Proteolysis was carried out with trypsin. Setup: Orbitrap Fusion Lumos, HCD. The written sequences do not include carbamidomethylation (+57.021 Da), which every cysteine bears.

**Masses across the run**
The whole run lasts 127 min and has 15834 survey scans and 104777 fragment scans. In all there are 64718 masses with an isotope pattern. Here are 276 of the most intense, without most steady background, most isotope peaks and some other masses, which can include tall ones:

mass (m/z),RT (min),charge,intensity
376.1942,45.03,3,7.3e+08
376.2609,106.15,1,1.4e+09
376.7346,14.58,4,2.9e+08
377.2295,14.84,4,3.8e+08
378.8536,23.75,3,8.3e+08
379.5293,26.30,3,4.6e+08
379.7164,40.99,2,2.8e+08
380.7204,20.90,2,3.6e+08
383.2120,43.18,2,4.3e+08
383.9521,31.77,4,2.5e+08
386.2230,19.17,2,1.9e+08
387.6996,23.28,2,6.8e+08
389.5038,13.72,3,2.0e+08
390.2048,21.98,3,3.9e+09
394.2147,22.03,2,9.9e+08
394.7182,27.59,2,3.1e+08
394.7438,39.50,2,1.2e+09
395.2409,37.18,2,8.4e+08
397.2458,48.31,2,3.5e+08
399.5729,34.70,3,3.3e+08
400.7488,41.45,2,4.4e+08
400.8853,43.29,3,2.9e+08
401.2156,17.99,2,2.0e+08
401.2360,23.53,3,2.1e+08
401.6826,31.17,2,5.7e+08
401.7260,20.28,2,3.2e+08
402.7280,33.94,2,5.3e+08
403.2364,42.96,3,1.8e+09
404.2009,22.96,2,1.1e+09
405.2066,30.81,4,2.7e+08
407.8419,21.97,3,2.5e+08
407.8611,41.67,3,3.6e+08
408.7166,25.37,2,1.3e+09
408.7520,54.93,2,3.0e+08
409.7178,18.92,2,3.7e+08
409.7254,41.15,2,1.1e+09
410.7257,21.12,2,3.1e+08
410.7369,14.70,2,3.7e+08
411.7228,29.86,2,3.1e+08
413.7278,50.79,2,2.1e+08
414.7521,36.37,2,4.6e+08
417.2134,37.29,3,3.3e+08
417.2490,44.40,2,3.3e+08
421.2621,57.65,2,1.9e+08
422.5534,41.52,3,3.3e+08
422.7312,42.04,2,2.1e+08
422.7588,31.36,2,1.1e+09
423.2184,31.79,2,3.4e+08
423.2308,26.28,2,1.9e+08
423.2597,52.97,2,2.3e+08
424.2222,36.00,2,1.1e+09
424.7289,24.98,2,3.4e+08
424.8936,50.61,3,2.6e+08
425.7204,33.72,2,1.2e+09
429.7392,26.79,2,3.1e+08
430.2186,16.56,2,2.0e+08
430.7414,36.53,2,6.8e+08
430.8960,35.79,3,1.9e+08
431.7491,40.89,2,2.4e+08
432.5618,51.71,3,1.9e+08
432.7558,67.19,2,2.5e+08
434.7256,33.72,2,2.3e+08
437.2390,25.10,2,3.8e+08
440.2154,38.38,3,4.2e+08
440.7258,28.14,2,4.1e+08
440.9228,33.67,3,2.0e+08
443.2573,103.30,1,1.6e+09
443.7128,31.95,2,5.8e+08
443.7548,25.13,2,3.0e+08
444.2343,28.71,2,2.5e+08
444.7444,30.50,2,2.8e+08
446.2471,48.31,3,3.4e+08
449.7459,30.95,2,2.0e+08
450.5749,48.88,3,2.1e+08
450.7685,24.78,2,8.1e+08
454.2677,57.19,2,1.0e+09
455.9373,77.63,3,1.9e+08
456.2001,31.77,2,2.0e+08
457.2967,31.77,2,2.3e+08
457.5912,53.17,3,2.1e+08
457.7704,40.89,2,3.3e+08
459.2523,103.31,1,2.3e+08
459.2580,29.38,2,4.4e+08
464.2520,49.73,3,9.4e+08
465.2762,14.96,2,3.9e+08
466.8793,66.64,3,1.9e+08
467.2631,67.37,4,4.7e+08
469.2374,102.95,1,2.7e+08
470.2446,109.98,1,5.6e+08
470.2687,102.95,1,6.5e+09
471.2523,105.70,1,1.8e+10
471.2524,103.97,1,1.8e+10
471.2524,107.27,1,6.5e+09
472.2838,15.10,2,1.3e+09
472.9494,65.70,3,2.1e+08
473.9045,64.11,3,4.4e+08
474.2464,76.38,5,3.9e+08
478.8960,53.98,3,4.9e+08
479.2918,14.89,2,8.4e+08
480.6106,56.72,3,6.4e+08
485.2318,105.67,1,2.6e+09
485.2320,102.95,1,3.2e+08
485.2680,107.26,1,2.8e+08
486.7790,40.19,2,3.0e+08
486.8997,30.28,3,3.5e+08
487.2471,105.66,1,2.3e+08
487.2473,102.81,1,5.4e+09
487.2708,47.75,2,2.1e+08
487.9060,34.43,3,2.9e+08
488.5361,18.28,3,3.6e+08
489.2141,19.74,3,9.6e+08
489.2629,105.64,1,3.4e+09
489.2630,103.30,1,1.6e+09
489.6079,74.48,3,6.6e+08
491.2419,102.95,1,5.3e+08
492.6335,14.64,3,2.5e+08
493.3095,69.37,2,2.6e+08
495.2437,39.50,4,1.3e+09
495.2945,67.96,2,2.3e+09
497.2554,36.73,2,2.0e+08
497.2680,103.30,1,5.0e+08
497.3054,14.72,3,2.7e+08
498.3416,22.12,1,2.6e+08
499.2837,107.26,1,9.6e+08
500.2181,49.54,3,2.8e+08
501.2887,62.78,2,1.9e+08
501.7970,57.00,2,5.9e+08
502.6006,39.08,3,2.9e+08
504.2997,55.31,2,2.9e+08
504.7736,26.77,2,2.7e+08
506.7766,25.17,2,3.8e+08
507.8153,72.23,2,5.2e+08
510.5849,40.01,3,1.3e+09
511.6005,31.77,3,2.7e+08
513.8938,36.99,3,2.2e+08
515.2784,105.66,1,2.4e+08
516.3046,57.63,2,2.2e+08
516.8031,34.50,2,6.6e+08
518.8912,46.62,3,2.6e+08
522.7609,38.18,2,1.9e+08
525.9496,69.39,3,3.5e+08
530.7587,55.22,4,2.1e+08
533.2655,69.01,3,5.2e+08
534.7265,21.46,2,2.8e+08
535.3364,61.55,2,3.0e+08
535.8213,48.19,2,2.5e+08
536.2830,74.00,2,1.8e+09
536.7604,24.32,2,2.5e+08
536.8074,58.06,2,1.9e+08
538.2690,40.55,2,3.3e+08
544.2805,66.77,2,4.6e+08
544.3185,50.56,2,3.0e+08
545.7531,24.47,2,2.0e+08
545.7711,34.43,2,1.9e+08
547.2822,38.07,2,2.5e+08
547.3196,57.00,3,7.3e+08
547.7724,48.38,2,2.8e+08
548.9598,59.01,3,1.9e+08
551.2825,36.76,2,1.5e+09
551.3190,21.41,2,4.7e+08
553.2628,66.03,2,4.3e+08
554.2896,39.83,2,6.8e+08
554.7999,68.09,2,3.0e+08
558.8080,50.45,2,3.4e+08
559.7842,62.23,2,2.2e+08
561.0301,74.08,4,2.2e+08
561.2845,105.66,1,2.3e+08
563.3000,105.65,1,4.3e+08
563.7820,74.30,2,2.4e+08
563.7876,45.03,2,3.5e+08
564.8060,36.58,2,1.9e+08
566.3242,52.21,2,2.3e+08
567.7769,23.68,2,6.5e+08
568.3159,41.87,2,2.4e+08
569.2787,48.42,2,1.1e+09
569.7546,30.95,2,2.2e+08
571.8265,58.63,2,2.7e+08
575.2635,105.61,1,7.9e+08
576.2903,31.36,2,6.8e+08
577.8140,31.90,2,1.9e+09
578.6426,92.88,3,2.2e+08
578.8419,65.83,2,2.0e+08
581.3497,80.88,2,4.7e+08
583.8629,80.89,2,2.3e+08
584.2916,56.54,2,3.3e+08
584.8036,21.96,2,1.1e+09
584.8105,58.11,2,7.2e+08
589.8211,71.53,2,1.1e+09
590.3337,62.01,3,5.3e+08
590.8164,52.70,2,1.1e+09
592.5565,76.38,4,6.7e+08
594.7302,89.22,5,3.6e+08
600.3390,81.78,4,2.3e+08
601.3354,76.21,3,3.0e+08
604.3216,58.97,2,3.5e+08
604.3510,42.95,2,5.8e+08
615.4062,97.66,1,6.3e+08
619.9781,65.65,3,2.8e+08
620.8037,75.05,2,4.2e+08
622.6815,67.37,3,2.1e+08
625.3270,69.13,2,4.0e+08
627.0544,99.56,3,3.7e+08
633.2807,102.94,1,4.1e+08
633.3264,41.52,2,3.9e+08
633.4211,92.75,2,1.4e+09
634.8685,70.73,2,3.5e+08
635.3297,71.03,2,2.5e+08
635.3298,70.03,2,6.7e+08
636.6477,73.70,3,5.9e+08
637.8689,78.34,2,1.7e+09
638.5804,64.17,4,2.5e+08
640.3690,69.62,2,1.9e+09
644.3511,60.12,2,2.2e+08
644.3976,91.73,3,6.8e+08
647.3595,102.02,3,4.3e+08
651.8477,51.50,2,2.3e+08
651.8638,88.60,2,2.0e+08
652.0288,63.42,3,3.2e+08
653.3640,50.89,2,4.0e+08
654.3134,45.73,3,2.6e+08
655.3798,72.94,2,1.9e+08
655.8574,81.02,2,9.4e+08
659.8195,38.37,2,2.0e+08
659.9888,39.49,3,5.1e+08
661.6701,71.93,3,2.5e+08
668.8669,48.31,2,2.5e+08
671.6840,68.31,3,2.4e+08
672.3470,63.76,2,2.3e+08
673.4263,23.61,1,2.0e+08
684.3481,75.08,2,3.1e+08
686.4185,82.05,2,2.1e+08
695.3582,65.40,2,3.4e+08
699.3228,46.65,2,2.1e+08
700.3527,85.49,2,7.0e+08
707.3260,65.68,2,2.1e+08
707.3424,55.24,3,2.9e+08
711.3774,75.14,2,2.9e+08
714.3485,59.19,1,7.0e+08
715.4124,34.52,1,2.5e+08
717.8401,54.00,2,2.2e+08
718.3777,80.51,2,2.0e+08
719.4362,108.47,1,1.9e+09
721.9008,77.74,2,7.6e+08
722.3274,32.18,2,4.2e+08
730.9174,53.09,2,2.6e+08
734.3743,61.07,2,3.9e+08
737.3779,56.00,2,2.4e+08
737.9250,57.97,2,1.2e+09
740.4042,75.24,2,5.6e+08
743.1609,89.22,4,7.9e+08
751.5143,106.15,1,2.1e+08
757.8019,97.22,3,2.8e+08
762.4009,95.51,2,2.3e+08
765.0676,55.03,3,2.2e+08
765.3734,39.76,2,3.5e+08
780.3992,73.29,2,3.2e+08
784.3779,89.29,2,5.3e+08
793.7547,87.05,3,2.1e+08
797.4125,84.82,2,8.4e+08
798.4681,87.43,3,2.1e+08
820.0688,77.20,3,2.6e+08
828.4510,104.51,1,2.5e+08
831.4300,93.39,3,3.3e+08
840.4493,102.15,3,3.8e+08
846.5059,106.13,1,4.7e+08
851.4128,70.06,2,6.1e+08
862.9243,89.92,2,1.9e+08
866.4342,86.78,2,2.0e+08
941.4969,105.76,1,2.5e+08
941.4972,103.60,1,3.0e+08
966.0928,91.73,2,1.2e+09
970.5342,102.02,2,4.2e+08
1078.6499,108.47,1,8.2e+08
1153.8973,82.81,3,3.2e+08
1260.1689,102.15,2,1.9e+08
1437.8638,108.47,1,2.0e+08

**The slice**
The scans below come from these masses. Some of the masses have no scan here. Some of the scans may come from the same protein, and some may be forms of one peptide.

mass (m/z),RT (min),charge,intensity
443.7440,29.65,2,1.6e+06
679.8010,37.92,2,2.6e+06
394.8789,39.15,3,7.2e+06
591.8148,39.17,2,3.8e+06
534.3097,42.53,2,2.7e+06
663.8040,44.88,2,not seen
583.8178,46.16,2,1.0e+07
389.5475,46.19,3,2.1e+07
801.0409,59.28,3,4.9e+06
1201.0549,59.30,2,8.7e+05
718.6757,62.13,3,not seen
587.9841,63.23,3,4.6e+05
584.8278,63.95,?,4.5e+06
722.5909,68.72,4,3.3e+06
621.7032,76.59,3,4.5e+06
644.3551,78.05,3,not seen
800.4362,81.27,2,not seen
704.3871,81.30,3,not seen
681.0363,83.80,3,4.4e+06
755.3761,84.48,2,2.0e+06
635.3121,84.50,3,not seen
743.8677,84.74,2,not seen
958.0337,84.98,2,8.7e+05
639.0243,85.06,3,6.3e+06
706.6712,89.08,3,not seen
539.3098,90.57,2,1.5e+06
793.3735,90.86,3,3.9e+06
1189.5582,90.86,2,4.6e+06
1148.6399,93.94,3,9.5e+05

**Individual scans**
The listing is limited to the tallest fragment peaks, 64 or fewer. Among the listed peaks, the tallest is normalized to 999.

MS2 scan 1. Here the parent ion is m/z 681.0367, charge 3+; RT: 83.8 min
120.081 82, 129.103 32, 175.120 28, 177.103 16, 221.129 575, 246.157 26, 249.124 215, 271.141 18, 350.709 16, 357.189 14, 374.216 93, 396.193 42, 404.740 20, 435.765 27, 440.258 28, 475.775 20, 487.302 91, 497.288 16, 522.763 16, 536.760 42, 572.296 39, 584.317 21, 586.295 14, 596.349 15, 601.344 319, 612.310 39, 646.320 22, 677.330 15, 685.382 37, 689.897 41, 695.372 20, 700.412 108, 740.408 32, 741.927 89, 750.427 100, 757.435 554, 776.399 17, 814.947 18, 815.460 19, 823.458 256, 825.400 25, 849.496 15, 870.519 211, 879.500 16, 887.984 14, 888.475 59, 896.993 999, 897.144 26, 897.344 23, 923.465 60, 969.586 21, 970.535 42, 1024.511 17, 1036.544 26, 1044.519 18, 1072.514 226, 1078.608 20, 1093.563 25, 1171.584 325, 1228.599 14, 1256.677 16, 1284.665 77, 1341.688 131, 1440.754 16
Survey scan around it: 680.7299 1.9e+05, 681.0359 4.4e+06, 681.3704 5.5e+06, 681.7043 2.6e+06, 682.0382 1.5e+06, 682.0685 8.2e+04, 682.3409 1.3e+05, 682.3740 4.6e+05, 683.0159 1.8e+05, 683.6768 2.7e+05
Call: TFFYLRDEVLGVNIQAR
Chance of being right: 0.99
Fragment matches: {"imm F": 120.081, "y1+": 175.120, "a2+": 221.129, "y2+": 246.157, "b2+": 249.124, "int. GVN": 271.141, "y6++": 350.709, "y3-NH3+": 357.189, "y3+": 374.216, "b3+": 396.193, "y8++": 435.765, "y4+": 487.302, "b8++": 536.760, "y5-NH3+": 584.317, "b9++": 586.295, "y5+": 601.344, "y12++": 685.382, "y6+": 700.412, "y7-NH3+": 740.408, "y13++": 741.927, "y7+": 757.435, "y14-NH3++": 814.947, "y14++": 823.458, "y8+": 870.519, "y15-H2O++": 887.984, "y15-NH3++": 888.475, "y15++": 896.993, "y9+": 969.586, "y16++": 970.535, "a8+": 1044.519, "b8+": 1072.514, "b9+": 1171.584, "a10+": 1256.677, "b10+": 1284.665, "b11+": 1341.688, "b12+": 1440.754}

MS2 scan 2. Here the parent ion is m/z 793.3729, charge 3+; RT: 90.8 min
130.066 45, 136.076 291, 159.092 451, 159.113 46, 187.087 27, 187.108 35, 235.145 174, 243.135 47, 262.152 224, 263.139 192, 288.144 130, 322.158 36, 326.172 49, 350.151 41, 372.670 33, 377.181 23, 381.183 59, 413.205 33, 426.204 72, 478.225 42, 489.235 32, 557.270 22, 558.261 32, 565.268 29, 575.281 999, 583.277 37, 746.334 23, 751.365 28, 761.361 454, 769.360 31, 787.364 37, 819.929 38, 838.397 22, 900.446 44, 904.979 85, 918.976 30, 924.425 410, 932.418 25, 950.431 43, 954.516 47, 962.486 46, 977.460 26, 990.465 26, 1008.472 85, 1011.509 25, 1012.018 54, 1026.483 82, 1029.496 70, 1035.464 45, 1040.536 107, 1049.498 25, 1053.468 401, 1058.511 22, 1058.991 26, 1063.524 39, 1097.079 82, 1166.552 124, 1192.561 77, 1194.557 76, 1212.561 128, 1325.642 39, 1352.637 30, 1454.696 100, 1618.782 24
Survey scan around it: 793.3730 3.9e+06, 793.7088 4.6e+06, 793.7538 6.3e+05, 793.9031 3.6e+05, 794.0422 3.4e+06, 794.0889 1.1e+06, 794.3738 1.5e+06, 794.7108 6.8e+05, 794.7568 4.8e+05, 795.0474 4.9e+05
Call: YVYPLDSSTWIEYWPTDSR
Chance of being right: 0.99
Fragment matches: {"imm Y": 136.076, "imm W": 159.092, "a2+": 235.145, "int. IE": 243.135, "y2+": 262.152, "b2+": 263.139, "y5++": 288.144, "int. YW-CO": 322.158, "int. PLD": 326.172, "int. YW": 350.151, "y6-NH3++": 372.670, "y3+": 377.181, "y6++": 381.183, "int. PLDS": 413.205, "b3+": 426.204, "y4+": 478.225, "int. YPLD": 489.235, "y5-H2O+": 557.270, "y5-NH3+": 558.261, "y5+": 575.281, "b6+": 751.365, "y6+": 761.361, "precursor-H2O+++": 787.364, "b7+": 838.397, "y7+": 924.425, "b9-H2O+": 1008.472, "b9+": 1026.483, "y8-H2O+": 1035.464, "y8+": 1053.468, "y9+": 1166.552, "b10-H2O+": 1194.557, "b10+": 1212.561, "b11+": 1325.642, "y10+": 1352.637, "b12+": 1454.696}

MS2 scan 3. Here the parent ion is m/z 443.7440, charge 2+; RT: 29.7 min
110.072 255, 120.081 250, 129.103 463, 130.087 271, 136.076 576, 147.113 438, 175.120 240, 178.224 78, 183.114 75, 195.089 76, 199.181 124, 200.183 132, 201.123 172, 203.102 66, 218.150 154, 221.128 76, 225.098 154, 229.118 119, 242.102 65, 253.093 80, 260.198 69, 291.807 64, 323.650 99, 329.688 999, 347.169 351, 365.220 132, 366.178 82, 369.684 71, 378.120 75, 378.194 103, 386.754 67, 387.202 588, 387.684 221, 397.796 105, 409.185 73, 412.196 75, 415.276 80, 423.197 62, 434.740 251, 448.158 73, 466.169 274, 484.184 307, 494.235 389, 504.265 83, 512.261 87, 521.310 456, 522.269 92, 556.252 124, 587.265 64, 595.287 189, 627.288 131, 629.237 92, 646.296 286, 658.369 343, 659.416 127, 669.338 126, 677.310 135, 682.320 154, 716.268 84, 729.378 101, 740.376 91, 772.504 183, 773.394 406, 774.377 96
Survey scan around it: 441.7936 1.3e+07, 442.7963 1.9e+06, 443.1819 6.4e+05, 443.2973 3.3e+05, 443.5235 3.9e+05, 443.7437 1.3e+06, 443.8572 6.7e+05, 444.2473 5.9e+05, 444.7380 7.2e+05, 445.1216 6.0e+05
Call: IDHGVFAK
Chance of being right: 0.99
Fragment matches: {"imm H": 110.072, "imm F": 120.081, "y1-H2O+": 129.103, "y1-NH3+": 130.087, "y1+": 147.113, "int. HG": 195.089, "a2+": 201.123, "y2+": 218.150, "b2+": 229.118, "int. DH": 253.093, "y6++": 329.688, "y3+": 365.220, "b3+": 366.178, "y7-H2O++": 378.194, "y7++": 387.202, "int. DHGV": 409.185, "b4+": 423.197, "precursor-H2O++": 434.740, "y5+": 521.310, "b5+": 522.269, "y6+": 658.369, "b6+": 669.338, "b7+": 740.376, "y7+": 773.394}
Probably co-isolated: HSDGSYSTFGDR, 3+, precursor 443.52. Ions: y1+ 175.120, b2+ 225.098, y3+ 347.169, b5+ 484.184, y4+ 494.235, y5+ 595.287, y6+ 682.320

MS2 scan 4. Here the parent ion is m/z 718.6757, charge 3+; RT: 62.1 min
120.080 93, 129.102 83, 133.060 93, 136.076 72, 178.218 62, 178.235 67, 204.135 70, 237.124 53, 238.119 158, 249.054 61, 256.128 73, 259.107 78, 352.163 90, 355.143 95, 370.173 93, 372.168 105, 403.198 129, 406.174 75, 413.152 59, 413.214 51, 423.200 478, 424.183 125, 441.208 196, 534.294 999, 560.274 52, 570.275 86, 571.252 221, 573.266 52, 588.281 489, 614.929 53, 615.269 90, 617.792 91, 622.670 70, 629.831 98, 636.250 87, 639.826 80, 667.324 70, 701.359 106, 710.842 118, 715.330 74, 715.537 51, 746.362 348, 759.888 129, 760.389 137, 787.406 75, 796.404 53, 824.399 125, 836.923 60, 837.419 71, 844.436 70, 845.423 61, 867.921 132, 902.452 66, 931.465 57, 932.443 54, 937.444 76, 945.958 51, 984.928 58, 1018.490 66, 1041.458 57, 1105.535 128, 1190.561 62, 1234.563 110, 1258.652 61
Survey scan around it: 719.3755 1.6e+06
Call: IHKPHFCQPLPYPGMSMN
Chance of being right: 0.70
Fragment matches: {"imm F": 120.080, "y1+": 133.060, "imm Y": 136.076, "b10++": 629.831, "y6+": 636.250, "b12++": 759.888, "b12++ isotope": 760.389, "b14++": 836.923, "b14++ isotope": 837.419, "b15++": 902.452, "b16-NH3++": 937.444, "b16++": 945.958, "y11+": 1234.563, "b10+": 1258.652}

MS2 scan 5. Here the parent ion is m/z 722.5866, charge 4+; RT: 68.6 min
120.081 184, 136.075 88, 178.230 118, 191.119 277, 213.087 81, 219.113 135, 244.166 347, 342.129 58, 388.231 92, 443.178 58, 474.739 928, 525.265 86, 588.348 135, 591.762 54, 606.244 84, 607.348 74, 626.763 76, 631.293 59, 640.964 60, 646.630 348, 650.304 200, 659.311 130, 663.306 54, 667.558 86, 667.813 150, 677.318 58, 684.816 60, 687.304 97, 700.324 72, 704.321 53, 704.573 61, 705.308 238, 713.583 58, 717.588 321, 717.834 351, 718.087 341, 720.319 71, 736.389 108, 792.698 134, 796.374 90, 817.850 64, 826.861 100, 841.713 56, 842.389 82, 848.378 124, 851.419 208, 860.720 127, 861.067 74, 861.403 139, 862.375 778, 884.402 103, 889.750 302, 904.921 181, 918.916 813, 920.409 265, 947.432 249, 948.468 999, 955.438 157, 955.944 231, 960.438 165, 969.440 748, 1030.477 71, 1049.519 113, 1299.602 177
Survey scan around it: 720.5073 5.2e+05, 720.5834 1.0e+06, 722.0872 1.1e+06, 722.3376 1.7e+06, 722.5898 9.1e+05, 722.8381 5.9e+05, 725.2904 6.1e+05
Call: AFSGFSLQHCQHSVPVFCHSSFYR at M+2
Chance of being right: 0.90
Fragment matches: {"imm F": 120.081, "imm Y": 136.075, "a2+": 191.119, "b2+": 219.113, "y10++": 650.304, "y5+": 659.311, "y22++++": 667.558, "y22++++ isotope": 667.813, "y23++++": 704.321, "y23++++ isotope": 704.573, "precursor-H2O++++": 717.588, "precursor-NH3++++": 717.834, "precursor-NH3++++ isotope": 718.087, "y19+++": 792.698, "y6+": 796.374, "y20+++": 841.713, "b15++": 842.389, "y21+++": 860.720, "y22+++": 889.750, "y15++": 955.944, "y10+": 1299.602}

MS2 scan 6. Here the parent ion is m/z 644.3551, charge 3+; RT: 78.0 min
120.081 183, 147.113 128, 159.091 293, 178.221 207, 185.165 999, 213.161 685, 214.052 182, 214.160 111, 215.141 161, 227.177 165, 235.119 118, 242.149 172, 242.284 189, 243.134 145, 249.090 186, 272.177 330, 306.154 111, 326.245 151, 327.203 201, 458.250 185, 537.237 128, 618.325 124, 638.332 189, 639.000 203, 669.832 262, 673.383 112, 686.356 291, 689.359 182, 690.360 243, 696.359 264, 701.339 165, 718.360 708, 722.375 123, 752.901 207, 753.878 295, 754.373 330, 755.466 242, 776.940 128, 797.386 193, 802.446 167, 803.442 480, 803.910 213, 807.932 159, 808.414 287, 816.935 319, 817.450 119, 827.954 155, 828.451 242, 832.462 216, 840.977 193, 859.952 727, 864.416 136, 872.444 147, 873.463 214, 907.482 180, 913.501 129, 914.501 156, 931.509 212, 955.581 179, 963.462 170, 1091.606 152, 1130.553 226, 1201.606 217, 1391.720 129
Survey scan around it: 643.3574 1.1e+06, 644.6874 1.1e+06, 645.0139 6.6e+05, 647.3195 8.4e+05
Call: LVLVAPHAGYIFIQM(ox)DK
Chance of being right: 0.99
Fragment matches: {"imm F": 120.081, "y1+": 147.113, "a2+": 185.165, "b2+": 213.161, "b3+": 326.245, "y4+": 537.237, "y11++": 669.832, "y12-CH4SO++": 686.356, "y12++": 718.360, "y13++": 753.878, "y13++ isotope": 754.373, "y6+": 797.386, "y15-CH4SO++": 827.954, "y15-CH4SO++ isotope": 828.451, "y15++": 859.952, "y9+": 1130.553, "y10+": 1201.606}

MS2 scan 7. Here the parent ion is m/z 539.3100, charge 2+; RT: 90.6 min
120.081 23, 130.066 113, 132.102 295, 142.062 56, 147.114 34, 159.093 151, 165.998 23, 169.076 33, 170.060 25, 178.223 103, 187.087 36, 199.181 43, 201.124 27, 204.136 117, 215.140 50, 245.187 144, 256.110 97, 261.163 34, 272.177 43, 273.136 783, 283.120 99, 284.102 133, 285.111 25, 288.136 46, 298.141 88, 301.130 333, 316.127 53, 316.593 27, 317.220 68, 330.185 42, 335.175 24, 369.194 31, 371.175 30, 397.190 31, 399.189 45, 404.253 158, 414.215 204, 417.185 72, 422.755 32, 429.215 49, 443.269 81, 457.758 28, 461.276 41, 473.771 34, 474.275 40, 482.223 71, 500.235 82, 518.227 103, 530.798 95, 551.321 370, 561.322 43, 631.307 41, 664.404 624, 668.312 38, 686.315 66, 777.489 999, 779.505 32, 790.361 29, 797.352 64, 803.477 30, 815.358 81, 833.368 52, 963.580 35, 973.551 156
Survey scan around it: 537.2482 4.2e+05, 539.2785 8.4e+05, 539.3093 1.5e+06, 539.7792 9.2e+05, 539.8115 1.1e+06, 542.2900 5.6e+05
Call: NWLIFSLGK
Chance of being right: 0.99
Fragment matches: {"imm F": 120.081, "y1+": 147.114, "imm W": 159.093, "int. SL": 201.124, "y2+": 204.136, "int. IF": 261.163, "a2+": 273.136, "b2-H2O+": 283.120, "b2-NH3+": 284.102, "b2+": 301.130, "y3+": 317.220, "b3-NH3+": 397.190, "y4+": 404.253, "b3+": 414.215, "int. LIFS": 461.276, "y8-NH3++": 473.771, "y8-NH3++ isotope": 474.275, "precursor-NH3++": 530.798, "y5+": 551.321, "y6+": 664.404, "y7+": 777.489}

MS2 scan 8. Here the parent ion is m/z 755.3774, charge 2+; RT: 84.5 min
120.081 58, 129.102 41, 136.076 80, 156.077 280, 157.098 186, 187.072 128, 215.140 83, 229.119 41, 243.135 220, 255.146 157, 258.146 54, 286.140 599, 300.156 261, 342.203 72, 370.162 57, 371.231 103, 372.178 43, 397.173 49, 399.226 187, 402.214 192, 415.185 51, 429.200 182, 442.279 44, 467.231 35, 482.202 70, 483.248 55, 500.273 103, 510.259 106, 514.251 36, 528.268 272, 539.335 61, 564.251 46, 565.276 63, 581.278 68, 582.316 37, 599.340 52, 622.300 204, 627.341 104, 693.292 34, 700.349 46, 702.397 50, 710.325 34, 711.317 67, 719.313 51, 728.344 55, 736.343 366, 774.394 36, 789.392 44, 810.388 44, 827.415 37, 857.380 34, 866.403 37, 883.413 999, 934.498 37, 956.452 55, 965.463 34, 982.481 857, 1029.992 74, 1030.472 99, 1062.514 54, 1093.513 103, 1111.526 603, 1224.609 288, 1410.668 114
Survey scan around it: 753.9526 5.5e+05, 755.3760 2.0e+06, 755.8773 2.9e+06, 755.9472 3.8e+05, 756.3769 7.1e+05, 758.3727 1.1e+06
Call: VGELEVFNGYFVH
Chance of being right: 0.99
Fragment matches: {"imm F": 120.081, "a2+": 129.102, "imm Y": 136.076, "y1+": 156.077, "b2+": 157.098, "int. GE": 187.072, "int. EL-CO": 215.140, "int. EV": 229.119, "int. EL": 243.135, "y2+": 255.146, "a3+": 258.146, "b3+": 286.140, "int. GEL": 300.156, "int. LEV": 342.203, "a4+": 371.231, "int. ELE": 372.178, "b4+": 399.226, "y3+": 402.214, "int. GELE": 429.200, "int. GYFV": 467.231, "int. FNGY": 482.202, "a5+": 500.273, "b5-H2O+": 510.259, "b5+": 528.268, "y4+": 565.276, "a6+": 599.340, "y5+": 622.300, "b6+": 627.341, "y6-NH3+": 719.313, "y6+": 736.343, "y7+": 883.413, "y8-NH3+": 965.463, "y8+": 982.481, "y9-H2O+": 1093.513, "y9+": 1111.526, "y10+": 1224.609, "y12+": 1410.668}

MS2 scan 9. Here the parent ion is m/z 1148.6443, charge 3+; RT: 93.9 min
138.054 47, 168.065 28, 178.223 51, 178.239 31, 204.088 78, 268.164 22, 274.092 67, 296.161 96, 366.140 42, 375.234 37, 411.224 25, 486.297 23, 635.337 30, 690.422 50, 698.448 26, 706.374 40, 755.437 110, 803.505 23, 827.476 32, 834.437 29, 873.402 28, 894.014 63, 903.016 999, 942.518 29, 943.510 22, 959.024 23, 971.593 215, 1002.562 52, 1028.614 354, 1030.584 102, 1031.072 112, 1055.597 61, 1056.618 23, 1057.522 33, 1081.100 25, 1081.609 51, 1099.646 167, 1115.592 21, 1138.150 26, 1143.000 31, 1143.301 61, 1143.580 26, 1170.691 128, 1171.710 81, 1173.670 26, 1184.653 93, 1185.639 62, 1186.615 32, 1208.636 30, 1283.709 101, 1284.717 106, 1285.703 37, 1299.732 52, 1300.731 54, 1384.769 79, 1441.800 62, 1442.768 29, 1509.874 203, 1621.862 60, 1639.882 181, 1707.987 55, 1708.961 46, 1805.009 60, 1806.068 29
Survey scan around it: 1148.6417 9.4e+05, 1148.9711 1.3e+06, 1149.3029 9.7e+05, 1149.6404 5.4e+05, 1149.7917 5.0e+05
Call: LKELTLEDLEVTGPTPPTPLEAAGPALTTLSLR
Chance of being right: 0.90
Fragment matches: {"int. PTP": 296.161, "y3+": 375.234, "int. PLEA": 411.224, "y9++": 486.297, "y6+": 690.422, "b6+": 698.448, "y15++": 755.437, "y7+": 803.505, "b7+": 827.476, "y18-H2O++": 894.014, "y18++": 903.016, "b8+": 942.518, "b18-H2O++": 959.024, "y9+": 971.593, "y10+": 1028.614, "y21++": 1030.584, "b9+": 1055.597, "y22++": 1081.100, "y22++ isotope": 1081.609, "y11+": 1099.646, "y12+": 1170.691, "b10+": 1184.653, "y24-NH3++": 1186.615, "b23++": 1208.636, "b11+": 1283.709, "b11+ isotope": 1284.717, "b25++": 1285.703, "y13+": 1299.732, "y13+ isotope": 1300.731, "b12+": 1384.769, "b13+": 1441.800, "y15+": 1509.874, "b15-H2O+": 1621.862, "b15+": 1639.882, "y17+": 1707.987, "y18+": 1805.009}

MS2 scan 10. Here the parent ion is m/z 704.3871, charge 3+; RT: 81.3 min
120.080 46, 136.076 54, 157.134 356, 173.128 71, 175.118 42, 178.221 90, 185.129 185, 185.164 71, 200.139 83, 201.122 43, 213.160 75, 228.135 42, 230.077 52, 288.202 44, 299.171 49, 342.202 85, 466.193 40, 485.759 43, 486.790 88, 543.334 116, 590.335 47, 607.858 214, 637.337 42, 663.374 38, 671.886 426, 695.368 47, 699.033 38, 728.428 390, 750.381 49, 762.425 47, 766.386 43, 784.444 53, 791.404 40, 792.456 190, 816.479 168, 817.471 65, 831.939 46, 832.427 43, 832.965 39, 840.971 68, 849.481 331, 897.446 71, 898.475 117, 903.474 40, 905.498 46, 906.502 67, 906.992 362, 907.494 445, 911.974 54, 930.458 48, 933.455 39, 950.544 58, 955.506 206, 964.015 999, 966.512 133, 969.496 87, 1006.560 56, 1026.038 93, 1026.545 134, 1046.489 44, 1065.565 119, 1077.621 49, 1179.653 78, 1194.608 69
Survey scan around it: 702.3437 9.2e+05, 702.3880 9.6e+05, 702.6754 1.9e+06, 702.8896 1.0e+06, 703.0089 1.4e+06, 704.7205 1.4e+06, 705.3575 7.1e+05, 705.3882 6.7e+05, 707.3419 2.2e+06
Call: ALNDNQLQELRPGGFLGLR
Chance of being right: 0.99
Fragment matches: {"imm F": 120.080, "a2+": 157.134, "y1+": 175.118, "b2+": 185.129, "int. LN-CO": 200.139, "int. LN": 228.135, "int. ND": 230.077, "y2+": 288.202, "b3+": 299.171, "y9++": 486.790, "y10++": 543.334, "y11++": 607.858, "y12-NH3++": 663.374, "y12++": 671.886, "y13++": 728.428, "y14++": 792.456, "y8+": 816.479, "y15-NH3++": 840.971, "y15++": 849.481, "b8+": 897.446, "y16-NH3++": 898.475, "b17-H2O++": 903.474, "y16++": 906.992, "y16++ isotope": 907.494, "y17-NH3++": 955.506, "y17++": 964.015}

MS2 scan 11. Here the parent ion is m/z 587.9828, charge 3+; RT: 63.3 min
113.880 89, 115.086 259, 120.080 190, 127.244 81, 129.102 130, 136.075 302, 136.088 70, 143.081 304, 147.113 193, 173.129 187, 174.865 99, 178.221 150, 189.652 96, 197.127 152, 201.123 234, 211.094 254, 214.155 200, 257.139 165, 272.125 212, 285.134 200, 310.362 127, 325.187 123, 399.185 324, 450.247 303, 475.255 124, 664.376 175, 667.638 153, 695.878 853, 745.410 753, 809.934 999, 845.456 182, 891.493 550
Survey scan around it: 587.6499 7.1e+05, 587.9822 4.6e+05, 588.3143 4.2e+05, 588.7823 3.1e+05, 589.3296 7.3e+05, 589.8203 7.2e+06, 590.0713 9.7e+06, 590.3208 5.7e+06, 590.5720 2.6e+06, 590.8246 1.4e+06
Call: AAEVGRPSLSETLFQR at M+1
Chance of being right: 0.90
Fragment matches: {"a2+": 115.086, "imm F": 120.080, "b2+": 143.081, "int. SL-CO": 173.129, "int. SL": 201.123, "b3+": 272.125, "y3+": 450.247, "y5+": 664.376, "y12++": 695.878, "y13++": 745.410, "y14++": 809.934, "y15++": 845.456}

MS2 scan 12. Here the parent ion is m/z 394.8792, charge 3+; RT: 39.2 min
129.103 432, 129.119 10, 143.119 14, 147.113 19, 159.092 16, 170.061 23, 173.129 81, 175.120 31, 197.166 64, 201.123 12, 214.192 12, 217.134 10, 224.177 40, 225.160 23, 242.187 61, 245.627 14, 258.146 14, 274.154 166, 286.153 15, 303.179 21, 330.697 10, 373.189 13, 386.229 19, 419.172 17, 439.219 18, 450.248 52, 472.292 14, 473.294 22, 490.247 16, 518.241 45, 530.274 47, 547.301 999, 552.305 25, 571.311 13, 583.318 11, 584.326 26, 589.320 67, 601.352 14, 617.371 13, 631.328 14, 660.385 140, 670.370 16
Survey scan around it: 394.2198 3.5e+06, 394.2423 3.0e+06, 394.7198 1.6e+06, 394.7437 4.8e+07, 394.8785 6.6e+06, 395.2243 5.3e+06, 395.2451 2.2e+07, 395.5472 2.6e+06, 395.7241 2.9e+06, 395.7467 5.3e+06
Call: M(ox)RDVILYEK
Chance of being right: 0.90
Fragment matches: {"y1-H2O+": 129.103, "y1+": 147.113, "y2-H2O+": 258.146, "b3+": 419.172, "y3+": 439.219, "a4+": 490.247, "b4+": 518.241, "y4+": 552.305, "b5+": 631.328}

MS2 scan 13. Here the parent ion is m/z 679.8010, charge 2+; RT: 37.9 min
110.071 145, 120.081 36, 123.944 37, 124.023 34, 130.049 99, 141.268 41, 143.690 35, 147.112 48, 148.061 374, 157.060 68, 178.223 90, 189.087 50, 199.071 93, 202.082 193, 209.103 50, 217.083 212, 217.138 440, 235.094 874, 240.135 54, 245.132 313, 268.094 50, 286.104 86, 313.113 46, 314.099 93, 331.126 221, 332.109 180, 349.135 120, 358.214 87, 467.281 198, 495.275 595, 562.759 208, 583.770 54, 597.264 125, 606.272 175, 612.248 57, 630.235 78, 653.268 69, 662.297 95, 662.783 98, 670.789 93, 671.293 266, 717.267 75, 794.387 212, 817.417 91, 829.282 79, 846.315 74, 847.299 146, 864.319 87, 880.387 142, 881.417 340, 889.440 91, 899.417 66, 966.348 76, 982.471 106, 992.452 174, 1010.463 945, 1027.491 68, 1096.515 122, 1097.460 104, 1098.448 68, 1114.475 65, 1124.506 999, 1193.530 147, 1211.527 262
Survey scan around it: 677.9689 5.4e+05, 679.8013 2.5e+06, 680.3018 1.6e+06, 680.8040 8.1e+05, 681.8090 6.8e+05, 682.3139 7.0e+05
Call: MLIHPSDSENSE
Chance of being right: 0.99
Fragment matches: {"imm H": 110.071, "y1-H2O+": 130.049, "y1+": 148.061, "int. NS": 202.082, "y2-H2O+": 217.083, "a2+": 217.138, "y2+": 235.094, "b2+": 245.132, "y3-H2O+": 331.126, "y3-NH3+": 332.109, "y3+": 349.135, "b3+": 358.214, "a4+": 467.281, "b4+": 495.275, "b10++": 562.759, "b11-H2O++": 597.264, "b11++": 606.272, "int. PSDSEN": 630.235, "precursor-H2O++": 670.789, "precursor-NH3++": 671.293, "b7+": 794.387, "y8-H2O+": 846.315, "y8-NH3+": 847.299, "y8+": 864.319, "b8+": 881.417, "a9+": 982.471, "b9-H2O+": 992.452, "b9+": 1010.463, "a10+": 1096.515, "y10-NH3+": 1097.460, "y10+": 1114.475, "b10+": 1124.506, "b11-H2O+": 1193.530, "b11+": 1211.527}

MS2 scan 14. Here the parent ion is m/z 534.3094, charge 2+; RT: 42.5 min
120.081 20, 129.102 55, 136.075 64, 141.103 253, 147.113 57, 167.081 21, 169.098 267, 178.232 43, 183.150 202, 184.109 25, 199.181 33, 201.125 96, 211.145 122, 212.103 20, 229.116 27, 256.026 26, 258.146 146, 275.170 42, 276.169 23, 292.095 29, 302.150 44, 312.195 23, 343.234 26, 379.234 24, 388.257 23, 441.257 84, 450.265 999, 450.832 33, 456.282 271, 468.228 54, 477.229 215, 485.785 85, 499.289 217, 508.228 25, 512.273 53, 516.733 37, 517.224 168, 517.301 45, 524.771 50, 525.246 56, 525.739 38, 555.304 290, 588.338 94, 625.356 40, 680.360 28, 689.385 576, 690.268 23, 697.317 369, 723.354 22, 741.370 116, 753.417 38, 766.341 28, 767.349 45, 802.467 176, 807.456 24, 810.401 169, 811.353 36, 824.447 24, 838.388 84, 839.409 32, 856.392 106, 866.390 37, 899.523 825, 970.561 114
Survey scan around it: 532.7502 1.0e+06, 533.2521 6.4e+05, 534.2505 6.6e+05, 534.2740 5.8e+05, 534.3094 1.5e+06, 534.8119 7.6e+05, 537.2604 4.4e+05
Call: PAPITAEIQK
Chance of being right: 0.99
Fragment matches: {"y1-H2O+": 129.102, "a2+": 141.103, "y1+": 147.113, "b2+": 169.098, "int. PI-CO": 183.150, "int. PI": 211.145, "y2-NH3+": 258.146, "y2+": 275.170, "int. PIT": 312.195, "b4+": 379.234, "y3+": 388.257, "y8-H2O++": 441.257, "y8++": 450.265, "y9++": 485.785, "y4-H2O+": 499.289, "int. PITAE": 512.273, "y4+": 517.301, "y5+": 588.338, "int. PITAEI": 625.356, "b7+": 680.360, "y6+": 689.385, "y7+": 802.467, "y8+": 899.523, "y9+": 970.561}

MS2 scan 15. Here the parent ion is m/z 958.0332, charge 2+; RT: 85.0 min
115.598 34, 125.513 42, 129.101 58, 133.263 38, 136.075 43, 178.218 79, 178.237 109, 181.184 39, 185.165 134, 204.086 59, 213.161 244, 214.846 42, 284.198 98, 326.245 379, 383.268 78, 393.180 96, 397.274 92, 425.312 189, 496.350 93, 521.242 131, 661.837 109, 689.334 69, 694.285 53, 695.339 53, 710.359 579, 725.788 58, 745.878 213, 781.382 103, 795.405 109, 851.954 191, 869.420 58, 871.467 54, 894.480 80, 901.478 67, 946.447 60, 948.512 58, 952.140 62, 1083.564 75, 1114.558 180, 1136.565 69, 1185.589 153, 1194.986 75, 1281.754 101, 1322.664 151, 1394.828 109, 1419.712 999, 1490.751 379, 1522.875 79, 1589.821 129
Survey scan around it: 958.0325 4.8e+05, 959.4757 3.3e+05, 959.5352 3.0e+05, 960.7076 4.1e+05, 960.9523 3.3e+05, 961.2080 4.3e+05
Compared with scan 6, this peptide measures about 15.99 Da lighter. Recurring here: that scan's b2+ and b3+. Moved by the same mass, divided by the ion's charge: that scan's y4+ to 521.242, y6+ to 781.382, y9+ to 1114.558, y10+ to 1185.589, y11++ to 661.837.
Call: LVLVAPHAGYIFIQMDK
Chance of being right: 0.99
Fragment matches: {"y1-H2O+": 129.101, "imm Y": 136.075, "a2+": 185.165, "b2+": 213.161, "int. LVA": 284.198, "b3+": 326.245, "int. VLVA": 383.268, "y3+": 393.180, "b4+": 425.312, "b5+": 496.350, "y4+": 521.242, "y11++": 661.837, "y12++": 710.359, "y13++": 745.878, "y6+": 781.382, "y14++": 795.405, "y15++": 851.954, "y7+": 894.480, "y16++": 901.478, "y9+": 1114.558, "y10+": 1185.589, "b12+": 1281.754, "y11+": 1322.664, "b13+": 1394.828, "y12+": 1419.712, "y13+": 1490.751, "b14+": 1522.875, "y14+": 1589.821}

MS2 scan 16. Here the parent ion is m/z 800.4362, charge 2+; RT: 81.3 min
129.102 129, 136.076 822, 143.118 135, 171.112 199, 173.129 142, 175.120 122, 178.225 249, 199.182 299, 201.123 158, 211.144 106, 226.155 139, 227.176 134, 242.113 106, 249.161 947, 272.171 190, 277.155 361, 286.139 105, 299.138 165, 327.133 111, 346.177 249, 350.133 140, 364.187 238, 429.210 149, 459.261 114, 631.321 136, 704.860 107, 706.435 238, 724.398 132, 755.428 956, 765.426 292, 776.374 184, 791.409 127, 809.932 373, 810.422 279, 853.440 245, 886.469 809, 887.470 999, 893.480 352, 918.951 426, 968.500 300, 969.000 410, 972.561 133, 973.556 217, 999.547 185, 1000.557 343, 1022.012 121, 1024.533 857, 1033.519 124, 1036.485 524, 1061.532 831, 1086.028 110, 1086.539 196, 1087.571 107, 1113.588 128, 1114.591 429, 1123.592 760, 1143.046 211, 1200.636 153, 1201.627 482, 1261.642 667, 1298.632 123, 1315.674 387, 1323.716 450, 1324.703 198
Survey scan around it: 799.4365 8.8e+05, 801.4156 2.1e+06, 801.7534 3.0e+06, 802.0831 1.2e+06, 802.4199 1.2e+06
Call: IYSIVMQSNYILR
Chance of being right: 0.99
Fragment matches: {"imm Y": 136.076, "y1+": 175.120, "a2+": 249.161, "b2+": 277.155, "b3-H2O+": 346.177, "b3+": 364.187, "b4-H2O+": 459.261, "y6+": 765.426, "y7+": 893.480, "y8+": 1024.533, "y9+": 1123.592, "y11+": 1323.716}

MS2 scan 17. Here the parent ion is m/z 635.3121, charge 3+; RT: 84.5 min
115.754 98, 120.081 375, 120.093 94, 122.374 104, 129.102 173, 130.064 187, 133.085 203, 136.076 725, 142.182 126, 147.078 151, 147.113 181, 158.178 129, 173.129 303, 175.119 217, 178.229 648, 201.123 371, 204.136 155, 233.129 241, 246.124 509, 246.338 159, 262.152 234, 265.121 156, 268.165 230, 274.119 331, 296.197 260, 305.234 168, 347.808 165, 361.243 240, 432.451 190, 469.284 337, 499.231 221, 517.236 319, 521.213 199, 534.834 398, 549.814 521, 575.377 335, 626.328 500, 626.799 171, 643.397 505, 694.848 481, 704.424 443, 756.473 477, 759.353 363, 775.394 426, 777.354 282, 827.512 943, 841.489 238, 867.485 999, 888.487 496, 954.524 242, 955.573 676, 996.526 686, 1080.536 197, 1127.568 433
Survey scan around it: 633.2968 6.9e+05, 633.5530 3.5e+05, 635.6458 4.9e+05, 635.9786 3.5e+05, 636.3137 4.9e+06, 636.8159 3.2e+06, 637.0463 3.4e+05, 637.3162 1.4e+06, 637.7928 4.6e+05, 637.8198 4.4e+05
Call: SWTAAPYMEYETLTLK
Chance of being right: 0.99
Fragment matches: {"y1-H2O+": 129.102, "imm Y": 136.076, "y1+": 147.113, "a2+": 246.124, "b2+": 274.119, "y3+": 361.243, "b5-H2O+": 499.231, "b5+": 517.236, "y5+": 575.377, "y6+": 704.424, "b7-H2O+": 759.353, "b7+": 777.354, "y7+": 867.485, "y8+": 996.526, "y9+": 1127.568}

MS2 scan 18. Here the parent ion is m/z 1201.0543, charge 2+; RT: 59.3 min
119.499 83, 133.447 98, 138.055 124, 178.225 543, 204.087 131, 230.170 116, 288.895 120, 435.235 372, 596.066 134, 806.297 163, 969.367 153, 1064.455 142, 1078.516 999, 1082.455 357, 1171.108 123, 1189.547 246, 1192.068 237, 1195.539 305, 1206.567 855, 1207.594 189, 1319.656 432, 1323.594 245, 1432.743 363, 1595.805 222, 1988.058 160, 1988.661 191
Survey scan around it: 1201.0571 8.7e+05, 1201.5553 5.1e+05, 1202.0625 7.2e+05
Call: NGGETSEMYLIQPEDSSKPYR
Chance of being right: 0.90
Fragment matches: {"y3+": 435.235, "b8+": 806.297, "b9+": 969.367, "y9+": 1078.516, "b10+": 1082.455, "y10-NH3+": 1189.547, "b11+": 1195.539, "y10+": 1206.567, "y11+": 1319.656, "b12+": 1323.594, "y12+": 1432.743, "y13+": 1595.805}

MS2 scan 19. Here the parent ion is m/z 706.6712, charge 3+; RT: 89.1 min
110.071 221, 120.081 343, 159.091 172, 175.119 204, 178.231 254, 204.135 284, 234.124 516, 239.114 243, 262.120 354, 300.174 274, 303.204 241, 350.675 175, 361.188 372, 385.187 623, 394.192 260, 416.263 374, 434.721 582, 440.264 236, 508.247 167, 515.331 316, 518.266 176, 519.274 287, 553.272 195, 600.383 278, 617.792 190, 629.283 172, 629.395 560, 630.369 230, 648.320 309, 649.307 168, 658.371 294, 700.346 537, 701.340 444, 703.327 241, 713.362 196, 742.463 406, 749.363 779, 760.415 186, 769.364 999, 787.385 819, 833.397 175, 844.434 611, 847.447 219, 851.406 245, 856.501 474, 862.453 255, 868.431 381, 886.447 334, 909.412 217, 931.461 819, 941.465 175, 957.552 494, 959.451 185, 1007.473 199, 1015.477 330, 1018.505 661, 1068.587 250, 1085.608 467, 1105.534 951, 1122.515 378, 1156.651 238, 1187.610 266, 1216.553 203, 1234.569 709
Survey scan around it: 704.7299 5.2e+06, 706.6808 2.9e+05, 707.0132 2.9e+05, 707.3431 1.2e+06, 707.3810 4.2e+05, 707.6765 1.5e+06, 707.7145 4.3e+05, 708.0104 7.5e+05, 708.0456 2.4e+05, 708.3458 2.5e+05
Call: LWLEGNPWDCSCALGALR
Chance of being right: 0.90
Fragment matches: {"imm W": 159.091, "y1+": 175.119, "b2+": 300.174, "y4+": 416.263, "y6+": 600.383, "y12++": 703.327, "b6+": 713.362, "y7+": 760.415, "y8+": 847.447, "y9+": 1007.473, "y10+": 1122.515}
Probably co-isolated: NFVQQFSLAGATNLNGGLLR, 3+, precursor 707.38. Ions: b2+ 262.120, b3+ 361.188, y5+ 515.331, y7+ 742.463, b7+ 851.406, y8+ 856.501, y9+ 957.552, y11+ 1085.608, y12+ 1156.651

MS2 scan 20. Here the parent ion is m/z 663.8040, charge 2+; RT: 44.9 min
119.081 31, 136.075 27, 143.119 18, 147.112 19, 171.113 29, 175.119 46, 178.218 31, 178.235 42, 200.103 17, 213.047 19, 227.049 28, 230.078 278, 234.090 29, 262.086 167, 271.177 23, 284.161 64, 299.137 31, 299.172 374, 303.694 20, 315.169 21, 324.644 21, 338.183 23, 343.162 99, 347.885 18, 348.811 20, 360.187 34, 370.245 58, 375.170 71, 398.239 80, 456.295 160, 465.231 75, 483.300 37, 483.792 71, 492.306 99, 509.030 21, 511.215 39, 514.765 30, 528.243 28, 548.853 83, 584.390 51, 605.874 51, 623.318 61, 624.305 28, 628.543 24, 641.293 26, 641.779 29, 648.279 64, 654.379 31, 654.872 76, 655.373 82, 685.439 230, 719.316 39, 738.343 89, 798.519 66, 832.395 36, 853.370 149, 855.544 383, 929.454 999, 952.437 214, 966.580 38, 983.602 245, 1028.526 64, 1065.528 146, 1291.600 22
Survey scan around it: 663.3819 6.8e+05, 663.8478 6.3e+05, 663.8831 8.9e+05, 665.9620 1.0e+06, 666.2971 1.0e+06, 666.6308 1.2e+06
Call: TCIVDN(deam)GVEYR
Chance of being right: 0.98
Fragment matches: {"imm Y": 136.075, "y1+": 175.119, "a2+": 234.090, "b2+": 262.086, "y2+": 338.183, "b3+": 375.170, "y5+": 623.318, "y6+": 738.343, "y7+": 853.370, "y8+": 952.437, "y9+": 1065.528}

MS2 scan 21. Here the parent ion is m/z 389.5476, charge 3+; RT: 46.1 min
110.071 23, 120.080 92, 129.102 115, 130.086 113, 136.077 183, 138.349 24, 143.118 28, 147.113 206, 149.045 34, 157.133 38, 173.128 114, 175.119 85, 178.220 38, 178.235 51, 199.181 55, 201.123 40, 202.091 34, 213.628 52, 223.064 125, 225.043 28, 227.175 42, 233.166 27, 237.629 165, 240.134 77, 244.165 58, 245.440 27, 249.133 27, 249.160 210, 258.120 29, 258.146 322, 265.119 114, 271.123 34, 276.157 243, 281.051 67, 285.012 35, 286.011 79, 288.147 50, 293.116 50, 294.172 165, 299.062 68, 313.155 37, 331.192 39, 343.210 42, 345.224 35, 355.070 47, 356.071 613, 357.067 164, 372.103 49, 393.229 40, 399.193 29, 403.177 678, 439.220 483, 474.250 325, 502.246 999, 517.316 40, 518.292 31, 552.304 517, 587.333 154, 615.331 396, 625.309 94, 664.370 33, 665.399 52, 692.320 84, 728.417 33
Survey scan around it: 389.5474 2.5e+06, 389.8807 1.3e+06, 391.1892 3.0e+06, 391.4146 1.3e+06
Compared with scan 12, the neutral mass is about 15.99 Da lighter. The peaks in common include scan 12's y1+, y3+ and y4+. Shifted by that mass: that scan's b3+ to 403.177, b4+ to 502.246, b5+ to 615.331.
Call: MRDVILYEK
Chance of being right: 0.99
Fragment matches: {"y1-H2O+": 129.102, "y1-NH3+": 130.086, "imm Y": 136.077, "y1+": 147.113, "int. IL-CO": 199.181, "b3++": 202.091, "int. IL": 227.175, "y2-H2O+": 258.146, "int. YE-CO": 265.119, "b2-NH3+": 271.123, "y2+": 276.157, "b2+": 288.147, "int. YE": 293.116, "b3+": 403.177, "y3+": 439.220, "a4+": 474.250, "b4+": 502.246, "y8++": 518.292, "y4+": 552.304, "a5+": 587.333, "b5+": 615.331, "b6+": 728.417}

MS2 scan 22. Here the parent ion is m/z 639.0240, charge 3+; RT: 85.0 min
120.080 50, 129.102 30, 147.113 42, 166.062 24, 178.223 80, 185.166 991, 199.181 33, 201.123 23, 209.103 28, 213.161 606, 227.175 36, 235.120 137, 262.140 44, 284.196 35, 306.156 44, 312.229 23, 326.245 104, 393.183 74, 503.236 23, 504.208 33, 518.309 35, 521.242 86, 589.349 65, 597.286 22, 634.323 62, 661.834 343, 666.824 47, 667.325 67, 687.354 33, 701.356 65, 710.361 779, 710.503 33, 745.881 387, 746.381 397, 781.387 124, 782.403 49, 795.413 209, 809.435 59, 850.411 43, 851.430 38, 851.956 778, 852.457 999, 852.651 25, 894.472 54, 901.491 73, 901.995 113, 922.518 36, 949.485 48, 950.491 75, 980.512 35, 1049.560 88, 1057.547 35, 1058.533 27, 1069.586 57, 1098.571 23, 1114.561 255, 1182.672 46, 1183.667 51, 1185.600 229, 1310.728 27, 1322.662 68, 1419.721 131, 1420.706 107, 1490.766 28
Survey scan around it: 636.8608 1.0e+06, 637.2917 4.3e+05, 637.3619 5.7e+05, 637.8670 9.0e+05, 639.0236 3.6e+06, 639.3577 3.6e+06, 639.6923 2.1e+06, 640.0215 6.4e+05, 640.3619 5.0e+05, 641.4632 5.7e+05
Same neutral mass as scan 15, in a different charge state and at about the same time. Shared peaks include that scan's y11++, y12+, y12++, y13+, y13++, y14++, y15++ and y16++.
Call: LVLVAPHAGYIFIQMDK
Chance of being right: 0.99
Fragment matches: {"imm F": 120.080, "y1-H2O+": 129.102, "y1+": 147.113, "a2+": 185.166, "int. HA": 209.103, "b2+": 213.161, "int. PH": 235.120, "y2+": 262.140, "int. LVA": 284.196, "int. APH": 306.156, "int. VLV": 312.229, "b3+": 326.245, "y3+": 393.183, "y4-H2O+": 503.236, "y4-NH3+": 504.208, "y4+": 521.242, "y5+": 634.323, "y11++": 661.834, "y12-H2O++": 701.356, "y12++": 710.361, "y13++": 745.881, "y13++ isotope": 746.381, "y6+": 781.387, "y14++": 795.413, "y15++": 851.956, "y15++ isotope": 852.457, "y7+": 894.472, "y16++": 901.491, "y16++ isotope": 901.995, "y8+": 1057.547, "y9+": 1114.561, "y10+": 1185.600, "y11+": 1322.662, "y12+": 1419.721, "y13+": 1490.766}

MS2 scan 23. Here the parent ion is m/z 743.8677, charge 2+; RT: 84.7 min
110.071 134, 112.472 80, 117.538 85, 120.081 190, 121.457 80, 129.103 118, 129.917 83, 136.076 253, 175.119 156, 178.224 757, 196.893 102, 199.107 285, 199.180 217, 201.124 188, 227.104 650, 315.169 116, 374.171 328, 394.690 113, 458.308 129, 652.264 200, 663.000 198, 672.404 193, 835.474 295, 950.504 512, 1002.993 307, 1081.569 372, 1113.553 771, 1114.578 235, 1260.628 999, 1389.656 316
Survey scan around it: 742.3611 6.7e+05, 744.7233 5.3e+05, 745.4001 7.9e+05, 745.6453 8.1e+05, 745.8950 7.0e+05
Call: PEFYDYDVALVR
Chance of being right: 0.99
Fragment matches: {"imm F": 120.081, "imm Y": 136.076, "y1+": 175.119, "a2+": 199.107, "b2+": 227.104, "b3+": 374.171, "y4+": 458.308, "b5+": 652.264, "y6+": 672.404, "y7+": 835.474, "y8+": 950.504, "y9+": 1113.553, "y10+": 1260.628, "y11+": 1389.656}

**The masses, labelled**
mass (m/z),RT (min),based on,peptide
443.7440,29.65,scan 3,IDHGVFAK
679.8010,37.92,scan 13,MLIHPSDSENSE
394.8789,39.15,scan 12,M(ox)RDVILYEK
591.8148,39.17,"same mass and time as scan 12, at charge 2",M(ox)RDVILYEK
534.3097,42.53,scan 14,PAPITAEIQK
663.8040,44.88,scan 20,TCIVDN(deam)GVEYR
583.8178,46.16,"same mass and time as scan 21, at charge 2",MRDVILYEK
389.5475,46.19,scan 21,MRDVILYEK
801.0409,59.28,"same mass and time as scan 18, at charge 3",NGGETSEMYLIQPEDSSKPYR
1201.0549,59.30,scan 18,NGGETSEMYLIQPEDSSKPYR
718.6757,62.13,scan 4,IHKPHFCQPLPYPGMSMN (uncertain)
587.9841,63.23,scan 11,AAEVGRPSLSETLFQR at M+1
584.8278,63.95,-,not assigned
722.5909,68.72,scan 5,AFSGFSLQHCQHSVPVFCHSSFYR at M+2
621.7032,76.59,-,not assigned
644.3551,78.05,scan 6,LVLVAPHAGYIFIQM(ox)DK
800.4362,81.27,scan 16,IYSIVMQSNYILR
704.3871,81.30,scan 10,ALNDNQLQELRPGGFLGLR
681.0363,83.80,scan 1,TFFYLRDEVLGVNIQAR
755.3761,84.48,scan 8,VGELEVFNGYFVH
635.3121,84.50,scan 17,SWTAAPYMEYETLTLK
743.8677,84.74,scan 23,PEFYDYDVALVR
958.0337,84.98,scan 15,LVLVAPHAGYIFIQMDK
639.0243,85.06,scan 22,LVLVAPHAGYIFIQMDK
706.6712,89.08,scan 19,LWLEGNPWDCSCALGALR
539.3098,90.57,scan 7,NWLIFSLGK
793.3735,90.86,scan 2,YVYPLDSSTWIEYWPTDSR
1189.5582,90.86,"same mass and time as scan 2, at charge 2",YVYPLDSSTWIEYWPTDSR
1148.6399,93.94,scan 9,LKELTLEDLEVTGPTPPTPLEAAGPALTTLSLR